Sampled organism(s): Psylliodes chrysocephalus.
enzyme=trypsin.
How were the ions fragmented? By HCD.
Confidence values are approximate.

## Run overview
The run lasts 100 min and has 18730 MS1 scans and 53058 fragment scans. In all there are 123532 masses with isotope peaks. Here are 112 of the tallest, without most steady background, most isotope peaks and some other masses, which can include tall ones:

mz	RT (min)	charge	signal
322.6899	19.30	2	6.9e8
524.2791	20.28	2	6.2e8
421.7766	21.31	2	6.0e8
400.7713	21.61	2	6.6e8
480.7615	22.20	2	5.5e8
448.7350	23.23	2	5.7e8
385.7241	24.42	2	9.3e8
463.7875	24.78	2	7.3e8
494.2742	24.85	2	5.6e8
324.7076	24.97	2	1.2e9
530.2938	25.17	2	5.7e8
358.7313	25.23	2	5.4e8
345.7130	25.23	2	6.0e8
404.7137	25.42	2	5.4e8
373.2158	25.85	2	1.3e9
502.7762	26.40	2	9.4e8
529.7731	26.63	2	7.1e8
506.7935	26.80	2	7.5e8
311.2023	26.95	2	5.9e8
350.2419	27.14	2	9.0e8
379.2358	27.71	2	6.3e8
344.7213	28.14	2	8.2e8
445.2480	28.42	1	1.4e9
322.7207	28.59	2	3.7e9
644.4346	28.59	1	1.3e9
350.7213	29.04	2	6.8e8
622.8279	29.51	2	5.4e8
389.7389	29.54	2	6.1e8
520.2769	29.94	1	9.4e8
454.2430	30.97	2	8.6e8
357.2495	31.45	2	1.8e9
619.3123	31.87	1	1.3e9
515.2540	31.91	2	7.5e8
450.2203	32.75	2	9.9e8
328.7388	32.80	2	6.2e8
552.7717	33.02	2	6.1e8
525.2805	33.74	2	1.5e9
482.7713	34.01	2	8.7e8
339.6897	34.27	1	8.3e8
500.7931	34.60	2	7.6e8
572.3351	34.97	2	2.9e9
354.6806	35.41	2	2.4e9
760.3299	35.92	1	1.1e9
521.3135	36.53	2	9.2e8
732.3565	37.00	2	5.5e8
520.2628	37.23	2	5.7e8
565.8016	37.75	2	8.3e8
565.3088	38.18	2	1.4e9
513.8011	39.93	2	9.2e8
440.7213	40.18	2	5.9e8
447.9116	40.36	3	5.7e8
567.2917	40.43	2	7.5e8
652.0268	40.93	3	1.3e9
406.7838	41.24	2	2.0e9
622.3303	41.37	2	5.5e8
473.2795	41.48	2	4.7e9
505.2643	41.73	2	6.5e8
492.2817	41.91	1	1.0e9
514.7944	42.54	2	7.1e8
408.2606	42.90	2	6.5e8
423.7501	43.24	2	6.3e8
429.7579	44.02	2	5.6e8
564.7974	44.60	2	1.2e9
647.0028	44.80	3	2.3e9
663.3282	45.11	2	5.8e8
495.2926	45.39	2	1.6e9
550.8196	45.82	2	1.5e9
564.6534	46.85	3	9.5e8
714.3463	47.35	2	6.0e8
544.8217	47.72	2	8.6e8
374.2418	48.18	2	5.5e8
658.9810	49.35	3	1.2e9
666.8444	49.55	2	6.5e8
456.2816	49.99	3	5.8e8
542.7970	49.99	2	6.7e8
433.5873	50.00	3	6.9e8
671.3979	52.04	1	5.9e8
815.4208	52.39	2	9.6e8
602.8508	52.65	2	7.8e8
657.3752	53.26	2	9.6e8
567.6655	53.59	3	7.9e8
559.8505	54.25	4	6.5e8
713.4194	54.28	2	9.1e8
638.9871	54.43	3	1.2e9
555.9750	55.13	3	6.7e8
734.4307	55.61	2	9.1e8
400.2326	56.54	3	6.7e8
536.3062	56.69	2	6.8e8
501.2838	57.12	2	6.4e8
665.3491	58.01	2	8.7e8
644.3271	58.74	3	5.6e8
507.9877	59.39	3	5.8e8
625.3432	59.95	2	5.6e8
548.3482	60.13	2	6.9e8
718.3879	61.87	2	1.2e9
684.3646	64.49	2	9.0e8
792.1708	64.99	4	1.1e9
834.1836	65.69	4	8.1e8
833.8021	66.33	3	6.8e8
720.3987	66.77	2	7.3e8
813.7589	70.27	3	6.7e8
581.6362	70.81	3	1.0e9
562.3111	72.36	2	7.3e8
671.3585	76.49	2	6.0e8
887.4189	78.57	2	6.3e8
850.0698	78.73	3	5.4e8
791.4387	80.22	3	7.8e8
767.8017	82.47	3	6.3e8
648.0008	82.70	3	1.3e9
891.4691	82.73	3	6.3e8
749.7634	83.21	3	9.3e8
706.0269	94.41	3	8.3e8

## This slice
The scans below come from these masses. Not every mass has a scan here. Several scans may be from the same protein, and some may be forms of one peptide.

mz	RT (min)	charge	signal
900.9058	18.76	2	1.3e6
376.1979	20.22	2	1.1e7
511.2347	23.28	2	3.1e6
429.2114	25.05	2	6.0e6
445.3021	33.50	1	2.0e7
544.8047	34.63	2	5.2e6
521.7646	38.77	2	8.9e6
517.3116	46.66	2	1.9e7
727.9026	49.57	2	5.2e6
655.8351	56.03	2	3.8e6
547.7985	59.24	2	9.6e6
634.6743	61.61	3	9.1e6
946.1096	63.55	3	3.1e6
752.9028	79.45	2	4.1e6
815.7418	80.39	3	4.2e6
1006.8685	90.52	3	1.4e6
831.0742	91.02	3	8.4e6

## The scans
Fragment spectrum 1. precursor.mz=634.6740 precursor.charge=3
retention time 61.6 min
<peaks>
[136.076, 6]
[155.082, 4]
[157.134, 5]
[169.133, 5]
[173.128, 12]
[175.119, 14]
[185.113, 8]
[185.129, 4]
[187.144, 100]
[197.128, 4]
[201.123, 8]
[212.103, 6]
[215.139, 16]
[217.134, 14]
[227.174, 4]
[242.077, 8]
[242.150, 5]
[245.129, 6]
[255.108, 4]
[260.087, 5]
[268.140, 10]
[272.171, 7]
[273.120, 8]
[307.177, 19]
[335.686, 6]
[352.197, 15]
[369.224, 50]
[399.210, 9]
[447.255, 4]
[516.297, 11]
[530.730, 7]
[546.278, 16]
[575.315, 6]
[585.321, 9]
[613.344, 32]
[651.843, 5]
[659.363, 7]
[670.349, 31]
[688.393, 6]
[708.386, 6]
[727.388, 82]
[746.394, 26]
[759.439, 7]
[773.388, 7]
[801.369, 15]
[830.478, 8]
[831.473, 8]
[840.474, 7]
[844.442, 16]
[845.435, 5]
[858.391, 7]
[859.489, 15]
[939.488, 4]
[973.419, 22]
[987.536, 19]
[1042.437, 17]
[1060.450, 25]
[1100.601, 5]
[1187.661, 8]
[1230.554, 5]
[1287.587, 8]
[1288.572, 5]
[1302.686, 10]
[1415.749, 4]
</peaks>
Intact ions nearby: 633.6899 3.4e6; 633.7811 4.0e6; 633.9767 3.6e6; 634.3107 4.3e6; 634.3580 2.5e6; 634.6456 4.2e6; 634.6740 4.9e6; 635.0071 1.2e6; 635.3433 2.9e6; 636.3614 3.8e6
Ranked matches:
#1 TIGSQLDSIQLSIFSHR [confident]
Source protein: 5-oxoprolinase (PSYICH_LOCUS11104, A0A9P0D7I7)
Fragment assignments: 175.12 [y1], 187.14 [a2], 197.13 [b2-H2O], 215.14 [b2], 255.11 [internal GSQ-H2O], 273.12 [internal GSQ], 399.21 [y3], 546.28 [y4], 585.32 [y10-H2O++], 651.84 [y11++], 659.36 [y5], 708.39 [y12++], 746.39 [y6], 844.44 [y15++], 987.54 [y8], 1187.66 [y10], 1302.69 [y11]

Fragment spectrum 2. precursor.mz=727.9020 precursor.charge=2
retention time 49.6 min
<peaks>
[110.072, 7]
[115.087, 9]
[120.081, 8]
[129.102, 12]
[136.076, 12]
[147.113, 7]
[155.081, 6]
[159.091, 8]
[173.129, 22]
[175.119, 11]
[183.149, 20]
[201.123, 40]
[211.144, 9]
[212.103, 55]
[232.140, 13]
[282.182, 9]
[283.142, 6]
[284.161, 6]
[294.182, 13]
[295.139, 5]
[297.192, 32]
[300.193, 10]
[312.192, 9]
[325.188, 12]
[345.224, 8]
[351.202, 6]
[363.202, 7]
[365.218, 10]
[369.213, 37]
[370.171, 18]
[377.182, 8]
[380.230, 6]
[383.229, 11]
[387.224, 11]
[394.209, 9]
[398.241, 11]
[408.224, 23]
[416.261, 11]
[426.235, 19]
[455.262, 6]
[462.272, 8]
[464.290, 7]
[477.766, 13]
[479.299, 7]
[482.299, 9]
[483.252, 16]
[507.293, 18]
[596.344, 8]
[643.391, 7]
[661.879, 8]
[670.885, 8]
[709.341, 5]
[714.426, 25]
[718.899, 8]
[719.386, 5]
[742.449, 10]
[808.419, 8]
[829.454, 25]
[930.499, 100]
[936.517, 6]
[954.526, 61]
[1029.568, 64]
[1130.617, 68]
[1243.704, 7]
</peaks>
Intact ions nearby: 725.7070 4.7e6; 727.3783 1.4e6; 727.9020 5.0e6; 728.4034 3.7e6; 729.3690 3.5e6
Ranked matches:
#1 GGPLTVTDANLALGR [confident]
Source protein: 5-oxoprolinase (PSYICH_LOCUS11104, A0A9P0D7I7)
Fragment assignments: 155.08 [internal GP], 173.13 [internal TV-CO], 175.12 [y1], 183.15 [internal PL-CO], 201.12 [internal TV], 211.14 [internal PL], 212.10 [b3], 232.14 [y2], 294.18 [internal PLT-H2O], 297.19 [a4], 312.19 [internal PLT], 325.19 [b4], 345.22 [y3], 369.21 [internal GPLT], 398.24 [a5], 408.22 [b5-H2O], 416.26 [y4], 426.24 [b5], 507.29 [b6-H2O], 643.39 [y6], 661.88 [y13-H2O++], 670.89 [y13++], 714.43 [y7], 718.90 [precursor-H2O++], 719.39 [precursor-NH3++], 829.45 [y8], 930.50 [y9], 1029.57 [y10], 1130.62 [y11], 1243.70 [y12]

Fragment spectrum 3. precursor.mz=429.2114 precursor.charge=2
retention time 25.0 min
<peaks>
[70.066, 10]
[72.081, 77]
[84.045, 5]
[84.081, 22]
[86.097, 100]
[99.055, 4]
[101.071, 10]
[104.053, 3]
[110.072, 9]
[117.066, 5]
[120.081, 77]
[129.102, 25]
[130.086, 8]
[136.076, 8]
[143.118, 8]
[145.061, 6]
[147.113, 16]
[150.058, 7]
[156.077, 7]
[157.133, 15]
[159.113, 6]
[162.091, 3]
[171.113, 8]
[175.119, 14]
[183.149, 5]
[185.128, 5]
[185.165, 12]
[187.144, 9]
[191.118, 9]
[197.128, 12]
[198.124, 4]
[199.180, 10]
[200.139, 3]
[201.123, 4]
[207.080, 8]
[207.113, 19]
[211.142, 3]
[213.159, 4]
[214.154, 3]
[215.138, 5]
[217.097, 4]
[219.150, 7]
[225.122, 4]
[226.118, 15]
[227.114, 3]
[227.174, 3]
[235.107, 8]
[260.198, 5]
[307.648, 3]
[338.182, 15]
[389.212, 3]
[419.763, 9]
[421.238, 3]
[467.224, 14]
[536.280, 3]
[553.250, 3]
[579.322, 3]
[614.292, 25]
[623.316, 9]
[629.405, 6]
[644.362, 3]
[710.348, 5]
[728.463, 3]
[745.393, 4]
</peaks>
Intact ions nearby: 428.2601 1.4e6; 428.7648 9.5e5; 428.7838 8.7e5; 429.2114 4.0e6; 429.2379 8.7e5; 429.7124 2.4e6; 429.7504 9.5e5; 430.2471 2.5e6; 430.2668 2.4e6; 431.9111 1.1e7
Ranked matches:
#1 GSVFEYR [confident]
Source protein: 5-oxoprolinase (PSYICH_LOCUS11104, A0A9P0D7I7)
Fragment assignments: 72.08 [immonium V], 84.05 [immonium E-H2O], 117.07 [a2], 120.08 [immonium F], 136.08 [immonium Y], 145.06 [b2], 175.12 [y1], 226.12 [b3-H2O], 307.65 [y4++], 338.18 [y2], 467.22 [y3], 614.29 [y4]

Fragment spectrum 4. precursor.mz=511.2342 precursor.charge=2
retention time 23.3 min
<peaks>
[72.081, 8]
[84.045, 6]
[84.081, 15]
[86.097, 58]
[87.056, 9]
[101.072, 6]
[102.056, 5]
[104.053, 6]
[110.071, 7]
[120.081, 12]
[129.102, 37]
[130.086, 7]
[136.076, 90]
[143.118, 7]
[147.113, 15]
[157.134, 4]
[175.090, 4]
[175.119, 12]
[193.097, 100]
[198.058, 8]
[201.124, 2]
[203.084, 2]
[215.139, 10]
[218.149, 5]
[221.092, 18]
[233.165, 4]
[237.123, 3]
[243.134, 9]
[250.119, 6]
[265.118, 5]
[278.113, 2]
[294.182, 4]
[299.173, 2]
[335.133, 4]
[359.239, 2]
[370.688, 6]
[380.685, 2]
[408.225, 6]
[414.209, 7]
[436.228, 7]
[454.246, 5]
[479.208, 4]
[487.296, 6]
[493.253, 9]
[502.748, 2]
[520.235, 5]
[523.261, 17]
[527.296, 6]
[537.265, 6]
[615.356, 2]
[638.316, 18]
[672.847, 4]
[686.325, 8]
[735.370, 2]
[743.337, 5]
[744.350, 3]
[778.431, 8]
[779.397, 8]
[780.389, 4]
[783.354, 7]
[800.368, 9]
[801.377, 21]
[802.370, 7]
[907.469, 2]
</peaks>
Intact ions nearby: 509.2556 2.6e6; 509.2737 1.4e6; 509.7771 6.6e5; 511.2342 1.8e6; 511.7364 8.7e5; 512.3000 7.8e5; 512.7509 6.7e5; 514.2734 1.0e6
Ranked matches:
#1 GYYTENFK [confident]
Source protein: 5-oxoprolinase (PSYICH_LOCUS11104, A0A9P0D7I7)
Fragment assignments: 84.05 [immonium E-H2O], 84.08 [immonium K-NH3], 87.06 [immonium N], 102.06 [immonium E], 120.08 [immonium F], 129.10 [y1-H2O], 130.09 [y1-NH3], 136.08 [immonium Y], 147.11 [y1], 193.10 [a2], 203.08 [b2-H2O], 221.09 [b2], 237.12 [internal YT-CO], 265.12 [internal YT], 294.18 [y2], 408.23 [y3], 520.24 [y4-NH3], 537.27 [y4], 638.32 [y5], 801.38 [y6]

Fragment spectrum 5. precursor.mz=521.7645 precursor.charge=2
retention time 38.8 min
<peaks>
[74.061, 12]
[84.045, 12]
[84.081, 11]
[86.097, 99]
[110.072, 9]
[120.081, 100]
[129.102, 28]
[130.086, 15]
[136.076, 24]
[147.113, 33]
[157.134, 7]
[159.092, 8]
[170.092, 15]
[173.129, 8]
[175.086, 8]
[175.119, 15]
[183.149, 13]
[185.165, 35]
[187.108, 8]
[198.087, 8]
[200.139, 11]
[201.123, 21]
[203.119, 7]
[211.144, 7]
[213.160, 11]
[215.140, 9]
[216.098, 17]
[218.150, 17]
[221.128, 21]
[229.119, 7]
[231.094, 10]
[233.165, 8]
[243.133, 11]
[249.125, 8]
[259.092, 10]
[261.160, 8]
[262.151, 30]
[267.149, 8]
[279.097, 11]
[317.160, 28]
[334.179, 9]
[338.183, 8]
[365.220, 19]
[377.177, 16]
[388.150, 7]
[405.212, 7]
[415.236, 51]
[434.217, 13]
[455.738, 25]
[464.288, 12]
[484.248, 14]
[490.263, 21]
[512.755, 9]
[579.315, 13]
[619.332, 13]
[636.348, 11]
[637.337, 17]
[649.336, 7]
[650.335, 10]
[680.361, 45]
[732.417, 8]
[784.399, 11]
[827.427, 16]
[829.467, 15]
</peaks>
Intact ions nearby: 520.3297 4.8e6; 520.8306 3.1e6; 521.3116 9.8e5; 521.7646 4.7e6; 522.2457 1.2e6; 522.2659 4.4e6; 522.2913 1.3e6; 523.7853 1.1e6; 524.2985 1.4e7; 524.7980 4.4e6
Ranked matches:
#1 GGTFTDVFAK [confident]
Source protein: 5-oxoprolinase (PSYICH_LOCUS11104, A0A9P0D7I7)
Fragment assignments: 74.06 [immonium T], 84.08 [immonium K-NH3], 120.08 [immonium F], 129.10 [y1-H2O], 130.09 [y1-NH3], 147.11 [y1], 198.09 [b3-H2O], 200.14 [y2-H2O], 201.12 [y2-NH3], 216.10 [b3], 218.15 [y2], 365.22 [y3], 405.21 [y7-H2O++], 455.74 [y8-H2O++], 464.29 [y4], 484.25 [y9-H2O++], 512.76 [precursor-H2O++], 579.32 [y5], 680.36 [y6], 827.43 [y7]

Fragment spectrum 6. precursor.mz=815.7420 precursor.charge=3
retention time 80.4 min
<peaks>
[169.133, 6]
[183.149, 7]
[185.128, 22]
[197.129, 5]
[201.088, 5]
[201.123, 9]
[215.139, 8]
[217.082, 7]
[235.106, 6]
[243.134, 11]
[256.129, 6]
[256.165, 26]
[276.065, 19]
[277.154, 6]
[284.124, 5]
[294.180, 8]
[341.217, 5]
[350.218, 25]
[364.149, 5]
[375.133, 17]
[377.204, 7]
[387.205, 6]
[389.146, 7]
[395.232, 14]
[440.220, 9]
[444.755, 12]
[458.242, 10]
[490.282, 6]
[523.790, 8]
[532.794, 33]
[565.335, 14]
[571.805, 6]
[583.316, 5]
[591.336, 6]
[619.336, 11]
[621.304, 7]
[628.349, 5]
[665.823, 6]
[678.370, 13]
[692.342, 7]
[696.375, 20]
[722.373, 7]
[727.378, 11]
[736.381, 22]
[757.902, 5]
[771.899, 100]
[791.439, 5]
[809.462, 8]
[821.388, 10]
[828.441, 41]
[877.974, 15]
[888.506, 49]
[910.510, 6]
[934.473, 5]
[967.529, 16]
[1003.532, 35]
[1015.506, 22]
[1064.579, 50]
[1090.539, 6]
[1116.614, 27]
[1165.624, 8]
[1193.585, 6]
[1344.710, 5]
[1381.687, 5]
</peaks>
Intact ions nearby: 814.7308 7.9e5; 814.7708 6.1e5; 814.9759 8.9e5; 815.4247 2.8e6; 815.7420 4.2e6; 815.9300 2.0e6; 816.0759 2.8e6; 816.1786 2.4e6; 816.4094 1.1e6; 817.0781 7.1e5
Ranked matches:
#1 ALAMAYAELETDTPGTIMGITFK via the M+1 peak [confident]
Source protein: DnaJ homolog l(2)tid, mitochondrial (PSYICH_LOCUS7372, A0A9P0CVP0)
Fragment assignments: 185.13 [b2], 256.13 [internal TPG], 256.17 [b3], 277.15 [y2-NH3], 294.18 [y2], 364.15 [internal YAE], 387.21 [b4], 395.23 [y3], 458.24 [b5], 523.79 [y10-H2O++], 532.79 [y10++], 565.34 [y5], 583.32 [y11++], 621.30 [b6], 678.37 [y6-H2O], 692.34 [b7], 696.38 [y6], 791.44 [y7-H2O], 809.46 [y7], 821.39 [b8], 910.51 [y8], 934.47 [b9], 967.53 [y9], 1064.58 [y10], 1165.62 [y11], 1381.69 [y13]

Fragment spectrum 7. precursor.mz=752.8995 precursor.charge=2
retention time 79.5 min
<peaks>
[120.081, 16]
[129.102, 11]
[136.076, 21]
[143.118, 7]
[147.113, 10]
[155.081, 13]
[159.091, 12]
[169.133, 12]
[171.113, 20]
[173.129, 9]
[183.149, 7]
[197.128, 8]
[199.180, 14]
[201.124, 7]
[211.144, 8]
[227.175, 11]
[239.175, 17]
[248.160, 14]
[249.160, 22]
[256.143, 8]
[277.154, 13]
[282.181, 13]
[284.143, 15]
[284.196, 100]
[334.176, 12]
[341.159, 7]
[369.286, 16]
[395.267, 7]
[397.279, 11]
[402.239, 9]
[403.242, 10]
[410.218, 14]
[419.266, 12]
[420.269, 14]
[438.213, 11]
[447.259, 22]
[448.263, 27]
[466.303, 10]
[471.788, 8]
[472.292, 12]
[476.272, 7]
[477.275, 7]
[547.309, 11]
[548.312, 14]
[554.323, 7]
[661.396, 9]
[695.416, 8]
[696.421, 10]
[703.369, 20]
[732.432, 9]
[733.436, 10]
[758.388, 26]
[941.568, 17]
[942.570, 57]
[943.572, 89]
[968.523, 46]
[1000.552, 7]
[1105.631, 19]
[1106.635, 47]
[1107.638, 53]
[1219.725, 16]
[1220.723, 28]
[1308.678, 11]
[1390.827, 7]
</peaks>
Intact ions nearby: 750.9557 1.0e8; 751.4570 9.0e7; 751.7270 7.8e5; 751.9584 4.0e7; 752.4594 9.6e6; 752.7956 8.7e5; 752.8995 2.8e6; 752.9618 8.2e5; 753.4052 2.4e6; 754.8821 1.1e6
Ranked matches:
#1 VPGPWPIPFFGYK [probable]
Source protein: Cytochrome P450 (PSYICH_LOCUS139, A0A9P0CE22)
Fragment assignments: 120.08 [immonium F], 129.10 [y1-H2O], 136.08 [immonium Y], 147.11 [y1], 159.09 [immonium W], 169.13 [a2], 197.13 [b2], 703.37 [y12++], 758.39 [y6], 968.52 [y8], 1308.68 [y11]

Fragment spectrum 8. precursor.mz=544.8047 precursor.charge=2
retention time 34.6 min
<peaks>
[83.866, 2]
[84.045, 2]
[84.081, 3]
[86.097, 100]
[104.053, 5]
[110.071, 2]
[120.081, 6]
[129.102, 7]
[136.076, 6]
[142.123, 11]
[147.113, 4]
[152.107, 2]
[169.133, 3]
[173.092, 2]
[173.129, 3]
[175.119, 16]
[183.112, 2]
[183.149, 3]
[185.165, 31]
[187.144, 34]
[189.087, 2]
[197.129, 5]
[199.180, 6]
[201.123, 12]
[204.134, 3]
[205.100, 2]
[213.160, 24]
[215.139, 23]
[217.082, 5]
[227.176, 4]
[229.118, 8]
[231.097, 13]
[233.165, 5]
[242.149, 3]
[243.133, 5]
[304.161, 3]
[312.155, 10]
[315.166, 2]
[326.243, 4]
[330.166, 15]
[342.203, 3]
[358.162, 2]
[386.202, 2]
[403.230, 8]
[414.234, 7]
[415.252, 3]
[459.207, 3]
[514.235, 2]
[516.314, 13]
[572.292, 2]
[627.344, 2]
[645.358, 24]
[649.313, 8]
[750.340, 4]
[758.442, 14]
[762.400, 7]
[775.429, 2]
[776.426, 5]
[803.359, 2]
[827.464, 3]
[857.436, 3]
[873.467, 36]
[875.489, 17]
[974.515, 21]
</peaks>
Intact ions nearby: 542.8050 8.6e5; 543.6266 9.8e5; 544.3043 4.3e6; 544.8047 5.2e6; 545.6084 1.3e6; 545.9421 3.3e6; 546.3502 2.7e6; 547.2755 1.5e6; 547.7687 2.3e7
Ranked matches:
#1 ITDIEIVER via the M+1 peak [confident]
Source protein: 5-oxoprolinase (PSYICH_LOCUS11104, A0A9P0D7I7)
Fragment assignments: 84.05 [immonium E-H2O], 86.10 [immonium L/I], 175.12 [y1], 185.17 [internal IV-CO], 187.14 [a2], 189.09 [internal TD-CO], 197.13 [b2-H2O], 201.12 [internal DI-CO], 213.16 [internal IV], 215.14 [b2], 217.08 [internal TD], 229.12 [internal DI], 243.13 [internal IE], 304.16 [y2], 312.16 [b3-H2O], 330.17 [b3], 342.20 [internal EIV], 358.16 [internal DIE], 386.20 [y3-NH3], 403.23 [y3], 459.21 [internal TDIE], 516.31 [y4], 572.29 [b5], 627.34 [y5-H2O], 645.36 [y5], 758.44 [y6], 873.47 [y7], 974.52 [y8]

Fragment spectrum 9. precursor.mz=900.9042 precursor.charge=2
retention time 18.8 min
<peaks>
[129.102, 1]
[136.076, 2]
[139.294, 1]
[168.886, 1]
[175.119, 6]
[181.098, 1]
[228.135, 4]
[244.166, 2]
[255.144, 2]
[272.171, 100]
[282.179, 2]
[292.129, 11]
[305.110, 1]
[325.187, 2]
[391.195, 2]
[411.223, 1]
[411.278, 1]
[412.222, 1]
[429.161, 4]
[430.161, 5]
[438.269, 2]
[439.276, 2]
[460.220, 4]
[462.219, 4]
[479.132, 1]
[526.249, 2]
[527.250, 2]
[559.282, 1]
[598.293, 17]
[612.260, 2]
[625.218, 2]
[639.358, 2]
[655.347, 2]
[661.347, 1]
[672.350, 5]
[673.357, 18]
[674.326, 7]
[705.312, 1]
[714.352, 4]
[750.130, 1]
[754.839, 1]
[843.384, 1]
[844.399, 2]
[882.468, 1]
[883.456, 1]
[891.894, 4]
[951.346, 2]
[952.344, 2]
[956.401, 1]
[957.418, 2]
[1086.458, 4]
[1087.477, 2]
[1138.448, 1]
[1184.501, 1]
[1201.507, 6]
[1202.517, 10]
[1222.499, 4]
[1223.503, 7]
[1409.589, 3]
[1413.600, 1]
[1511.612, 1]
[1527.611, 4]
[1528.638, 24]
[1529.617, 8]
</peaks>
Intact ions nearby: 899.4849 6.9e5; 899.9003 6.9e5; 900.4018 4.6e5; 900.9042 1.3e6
Ranked matches: no peptide assigned
Some peaks fit a peptide that may have been co-isolated: YQVSVHENEDPNDPR (2+), giving 175.12 [y1], 272.17 [y2], 292.13 [b2], 391.20 [b3], 598.29 [y5], 714.35 [b6], 956.40 [y8], 1201.51 [b10]

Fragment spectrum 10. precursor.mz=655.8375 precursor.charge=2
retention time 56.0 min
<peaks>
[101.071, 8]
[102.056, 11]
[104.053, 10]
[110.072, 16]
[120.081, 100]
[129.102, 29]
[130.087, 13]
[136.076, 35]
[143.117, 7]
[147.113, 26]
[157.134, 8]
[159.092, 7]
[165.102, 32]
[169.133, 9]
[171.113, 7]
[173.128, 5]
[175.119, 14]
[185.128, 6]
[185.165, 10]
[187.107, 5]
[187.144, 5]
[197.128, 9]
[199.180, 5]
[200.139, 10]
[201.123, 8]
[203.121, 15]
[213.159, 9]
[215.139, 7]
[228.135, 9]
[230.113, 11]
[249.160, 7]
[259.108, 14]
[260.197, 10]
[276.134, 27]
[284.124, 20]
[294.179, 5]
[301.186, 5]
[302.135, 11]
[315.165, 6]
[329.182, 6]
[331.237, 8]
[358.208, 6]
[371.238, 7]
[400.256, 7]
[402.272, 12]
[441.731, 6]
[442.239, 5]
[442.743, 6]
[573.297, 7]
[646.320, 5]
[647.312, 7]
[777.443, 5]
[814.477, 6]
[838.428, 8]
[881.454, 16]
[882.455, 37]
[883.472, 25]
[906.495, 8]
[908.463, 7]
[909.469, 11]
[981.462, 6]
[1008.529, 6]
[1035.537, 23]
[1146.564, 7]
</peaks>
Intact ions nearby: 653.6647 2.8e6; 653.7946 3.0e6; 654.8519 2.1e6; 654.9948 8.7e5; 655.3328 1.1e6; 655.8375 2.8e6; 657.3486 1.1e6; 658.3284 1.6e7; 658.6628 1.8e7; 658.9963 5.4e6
Ranked matches:
#1 FQEEDFIAAIK [confident]
Source protein: 5-oxoprolinase (PSYICH_LOCUS11104, A0A9P0D7I7)
Fragment assignments: 101.07 [immonium Q], 102.06 [immonium E], 120.08 [immonium F], 129.10 [y1-H2O], 130.09 [y1-NH3], 147.11 [y1], 259.11 [b2-NH3], 260.20 [y2], 276.13 [b2], 331.24 [y3], 402.27 [y4], 573.30 [y10-H2O++], 777.44 [y7], 906.50 [y8], 1035.54 [y9]

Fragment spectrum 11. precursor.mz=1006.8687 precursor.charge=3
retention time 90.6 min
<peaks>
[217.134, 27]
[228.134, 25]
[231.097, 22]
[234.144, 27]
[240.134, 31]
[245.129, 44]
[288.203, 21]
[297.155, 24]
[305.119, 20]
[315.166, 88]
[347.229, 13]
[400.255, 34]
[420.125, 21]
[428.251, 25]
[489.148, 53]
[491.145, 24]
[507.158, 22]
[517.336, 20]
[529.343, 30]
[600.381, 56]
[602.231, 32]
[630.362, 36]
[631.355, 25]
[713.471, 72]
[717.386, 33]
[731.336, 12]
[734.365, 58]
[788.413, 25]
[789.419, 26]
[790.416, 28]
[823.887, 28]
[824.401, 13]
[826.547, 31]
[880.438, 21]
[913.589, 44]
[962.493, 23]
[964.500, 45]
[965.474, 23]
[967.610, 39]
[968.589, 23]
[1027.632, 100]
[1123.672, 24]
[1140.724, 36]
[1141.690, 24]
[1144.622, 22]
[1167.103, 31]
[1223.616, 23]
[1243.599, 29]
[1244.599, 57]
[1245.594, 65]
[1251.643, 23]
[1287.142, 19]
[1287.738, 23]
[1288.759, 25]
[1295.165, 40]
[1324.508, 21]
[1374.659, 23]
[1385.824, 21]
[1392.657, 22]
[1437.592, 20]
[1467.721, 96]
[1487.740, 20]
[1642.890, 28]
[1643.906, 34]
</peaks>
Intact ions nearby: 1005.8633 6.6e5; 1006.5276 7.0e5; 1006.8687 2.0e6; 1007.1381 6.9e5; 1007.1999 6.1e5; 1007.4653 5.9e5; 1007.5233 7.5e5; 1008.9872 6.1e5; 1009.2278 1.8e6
Ranked matches:
#1 LSNISGLTSEEKDPEEFLNSLLAQILR via the M+2 peak [probable]
Source protein: ubiquitinyl hydrolase 1 (PSYICH_LOCUS9094, A0A9P0CVQ2)
Fragment assignments: 288.20 [y2], 297.16 [b3-H2O], 315.17 [b3], 400.26 [a4], 428.25 [b4], 529.34 [y4], 600.38 [y5], 713.47 [y6], 826.55 [y7], 913.59 [y8], 1027.63 [y9], 1123.67 [y10-NH3], 1140.72 [y10], 1251.64 [y22++], 1295.17 [y23++], 1374.66 [b13], 1642.89 [y14], 1643.91 [y14 M+1]

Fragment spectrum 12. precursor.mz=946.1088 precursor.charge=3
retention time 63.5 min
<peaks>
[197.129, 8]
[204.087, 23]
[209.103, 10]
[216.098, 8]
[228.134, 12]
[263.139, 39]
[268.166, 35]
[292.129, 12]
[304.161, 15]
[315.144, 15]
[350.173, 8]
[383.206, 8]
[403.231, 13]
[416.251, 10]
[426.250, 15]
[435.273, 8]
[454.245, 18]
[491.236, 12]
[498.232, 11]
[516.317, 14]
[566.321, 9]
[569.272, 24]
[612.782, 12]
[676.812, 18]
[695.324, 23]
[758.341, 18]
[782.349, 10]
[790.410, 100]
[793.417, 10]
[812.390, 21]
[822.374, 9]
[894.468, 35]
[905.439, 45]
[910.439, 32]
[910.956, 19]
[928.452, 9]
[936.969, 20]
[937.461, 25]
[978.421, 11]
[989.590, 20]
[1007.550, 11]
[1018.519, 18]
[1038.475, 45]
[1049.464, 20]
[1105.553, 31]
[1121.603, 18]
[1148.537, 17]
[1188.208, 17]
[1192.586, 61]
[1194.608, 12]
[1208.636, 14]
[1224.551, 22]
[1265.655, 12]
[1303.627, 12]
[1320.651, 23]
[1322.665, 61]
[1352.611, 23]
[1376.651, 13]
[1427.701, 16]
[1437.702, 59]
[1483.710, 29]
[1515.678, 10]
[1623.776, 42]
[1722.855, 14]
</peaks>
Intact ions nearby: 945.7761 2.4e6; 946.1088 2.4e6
Ranked matches:
#1 AHGPQGFSQQWQYQSSIDPEELFR via the M+1 peak [confident]
Source protein: DnaJ homolog l(2)tid, mitochondrial (PSYICH_LOCUS7372, A0A9P0CVP0)
Fragment assignments: 209.10 [b2], 292.13 [internal GFS], 435.27 [y3], 491.24 [b5], 612.78 [b11++], 676.81 [b12++], 695.32 [b7], 758.34 [b13++], 782.35 [b8], 790.41 [y6], 822.37 [b14++], 905.44 [y7], 1018.52 [y8], 1038.48 [b10], 1105.55 [y9], 1192.59 [y10], 1224.55 [b11], 1303.63 [y11-NH3], 1320.65 [y11], 1352.61 [b12], 1483.71 [y12], 1515.68 [b13]

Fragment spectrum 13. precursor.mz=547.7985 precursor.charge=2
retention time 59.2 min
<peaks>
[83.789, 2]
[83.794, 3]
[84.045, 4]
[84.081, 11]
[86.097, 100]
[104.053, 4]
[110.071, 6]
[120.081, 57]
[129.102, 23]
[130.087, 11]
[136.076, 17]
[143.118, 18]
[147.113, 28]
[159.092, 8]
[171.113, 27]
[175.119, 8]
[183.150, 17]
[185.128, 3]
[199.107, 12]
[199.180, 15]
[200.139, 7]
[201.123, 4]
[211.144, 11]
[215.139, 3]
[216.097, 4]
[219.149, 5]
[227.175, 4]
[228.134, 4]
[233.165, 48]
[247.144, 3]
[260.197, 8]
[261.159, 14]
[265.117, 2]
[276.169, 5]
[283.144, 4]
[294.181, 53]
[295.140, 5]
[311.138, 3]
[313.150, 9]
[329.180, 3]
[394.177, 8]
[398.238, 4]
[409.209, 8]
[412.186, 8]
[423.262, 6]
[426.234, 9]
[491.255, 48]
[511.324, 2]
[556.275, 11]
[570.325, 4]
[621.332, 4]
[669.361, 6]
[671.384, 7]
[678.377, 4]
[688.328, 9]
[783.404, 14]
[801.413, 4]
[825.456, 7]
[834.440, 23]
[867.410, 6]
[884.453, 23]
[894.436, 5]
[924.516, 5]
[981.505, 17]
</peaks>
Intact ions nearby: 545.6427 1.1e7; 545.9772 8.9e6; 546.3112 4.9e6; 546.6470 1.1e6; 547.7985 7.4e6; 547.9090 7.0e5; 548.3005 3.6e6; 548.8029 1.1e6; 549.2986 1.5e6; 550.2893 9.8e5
Ranked matches:
#1 LPTNIFDFK [confident]
Source protein: Cytochrome P450 (PSYICH_LOCUS139, A0A9P0CE22)
Fragment assignments: 84.08 [immonium K-NH3], 86.10 [immonium L/I], 120.08 [immonium F], 129.10 [y1-H2O], 130.09 [y1-NH3], 147.11 [y1], 171.11 [internal PT-CO], 183.15 [a2], 199.11 [internal PT], 200.14 [internal NI-CO], 211.14 [b2], 216.10 [internal TN], 228.13 [internal NI], 233.17 [internal IF-CO], 261.16 [internal IF], 276.17 [y2-H2O], 294.18 [y2], 295.14 [internal PTN-H2O], 313.15 [internal PTN], 329.18 [internal TNI], 398.24 [a4], 409.21 [y3], 426.23 [b4], 491.26 [y8++], 556.28 [y4], 669.36 [y5], 688.33 [internal PTNIFD], 783.40 [y6], 801.41 [b7], 884.45 [y7], 981.51 [y8]

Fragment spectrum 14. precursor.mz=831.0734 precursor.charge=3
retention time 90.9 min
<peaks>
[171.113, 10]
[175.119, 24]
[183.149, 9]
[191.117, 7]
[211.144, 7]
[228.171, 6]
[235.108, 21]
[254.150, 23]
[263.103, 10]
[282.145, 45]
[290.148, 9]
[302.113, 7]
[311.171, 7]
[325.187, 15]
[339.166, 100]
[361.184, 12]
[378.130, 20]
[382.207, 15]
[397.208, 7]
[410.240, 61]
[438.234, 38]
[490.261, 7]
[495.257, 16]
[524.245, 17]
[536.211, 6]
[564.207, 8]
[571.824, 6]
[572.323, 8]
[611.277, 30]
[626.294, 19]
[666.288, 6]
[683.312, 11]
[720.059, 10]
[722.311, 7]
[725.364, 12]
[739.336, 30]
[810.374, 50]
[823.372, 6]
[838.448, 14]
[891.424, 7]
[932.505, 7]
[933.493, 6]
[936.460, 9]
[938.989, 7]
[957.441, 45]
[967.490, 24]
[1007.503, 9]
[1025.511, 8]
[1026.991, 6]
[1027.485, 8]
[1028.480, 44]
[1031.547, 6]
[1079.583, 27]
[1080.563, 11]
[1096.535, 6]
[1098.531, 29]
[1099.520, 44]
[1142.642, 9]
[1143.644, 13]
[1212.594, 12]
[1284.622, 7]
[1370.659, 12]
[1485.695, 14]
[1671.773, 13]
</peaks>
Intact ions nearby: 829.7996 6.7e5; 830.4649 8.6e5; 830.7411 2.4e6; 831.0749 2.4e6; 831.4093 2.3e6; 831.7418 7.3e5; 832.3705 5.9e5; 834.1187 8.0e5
Ranked matches: not identified

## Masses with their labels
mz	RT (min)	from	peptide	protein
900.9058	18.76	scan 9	not assigned	-
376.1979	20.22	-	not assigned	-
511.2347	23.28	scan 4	GYYTENFK	5-oxoprolinase (A0A9P0D7I7)
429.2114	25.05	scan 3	GSVFEYR	5-oxoprolinase (A0A9P0D7I7)
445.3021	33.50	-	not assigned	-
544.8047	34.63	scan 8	ITDIEIVER via the M+1 peak	5-oxoprolinase (A0A9P0D7I7)
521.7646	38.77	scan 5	GGTFTDVFAK	5-oxoprolinase (A0A9P0D7I7)
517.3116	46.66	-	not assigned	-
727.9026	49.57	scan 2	GGPLTVTDANLALGR	5-oxoprolinase (A0A9P0D7I7)
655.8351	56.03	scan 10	FQEEDFIAAIK	5-oxoprolinase (A0A9P0D7I7)
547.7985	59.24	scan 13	LPTNIFDFK	Cytochrome P450 (A0A9P0CE22)
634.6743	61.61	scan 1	TIGSQLDSIQLSIFSHR	5-oxoprolinase (A0A9P0D7I7)
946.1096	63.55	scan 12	AHGPQGFSQQWQYQSSIDPEELFR via the M+1 peak	DnaJ homolog l(2)tid, mitochondrial (A0A9P0CVP0)
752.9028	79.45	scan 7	VPGPWPIPFFGYK	Cytochrome P450 (A0A9P0CE22)
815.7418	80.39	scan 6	ALAMAYAELETDTPGTIMGITFK via the M+1 peak	DnaJ homolog l(2)tid, mitochondrial (A0A9P0CVP0)
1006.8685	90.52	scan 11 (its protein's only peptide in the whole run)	LSNISGLTSEEKDPEEFLNSLLAQILR via the M+2 peak	ubiquitinyl hydrolase 1 (A0A9P0CVQ2) (rests on one peptide)
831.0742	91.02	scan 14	not assigned	-

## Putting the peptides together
- Scans 1, 2, 3, 4, 5, 8 and 10: 7 peptides of 5-oxoprolinase (PSYICH_LOCUS11104, A0A9P0D7I7). These scans cover residues 16-25, 394-408, 546-553, 734-750, 897-907, 1143-1151 and 1278-1284 of its 1290 residues.
- Scans 6 and 12: 2 peptides of DnaJ homolog l(2)tid, mitochondrial (PSYICH_LOCUS7372, A0A9P0CVP0). These scans cover residues 157-180 and 424-446 of its 537 residues.
- Scans 7 and 13: 2 peptides of Cytochrome P450 (PSYICH_LOCUS139, A0A9P0CE22). These scans cover residues 33-54 of its 489 residues.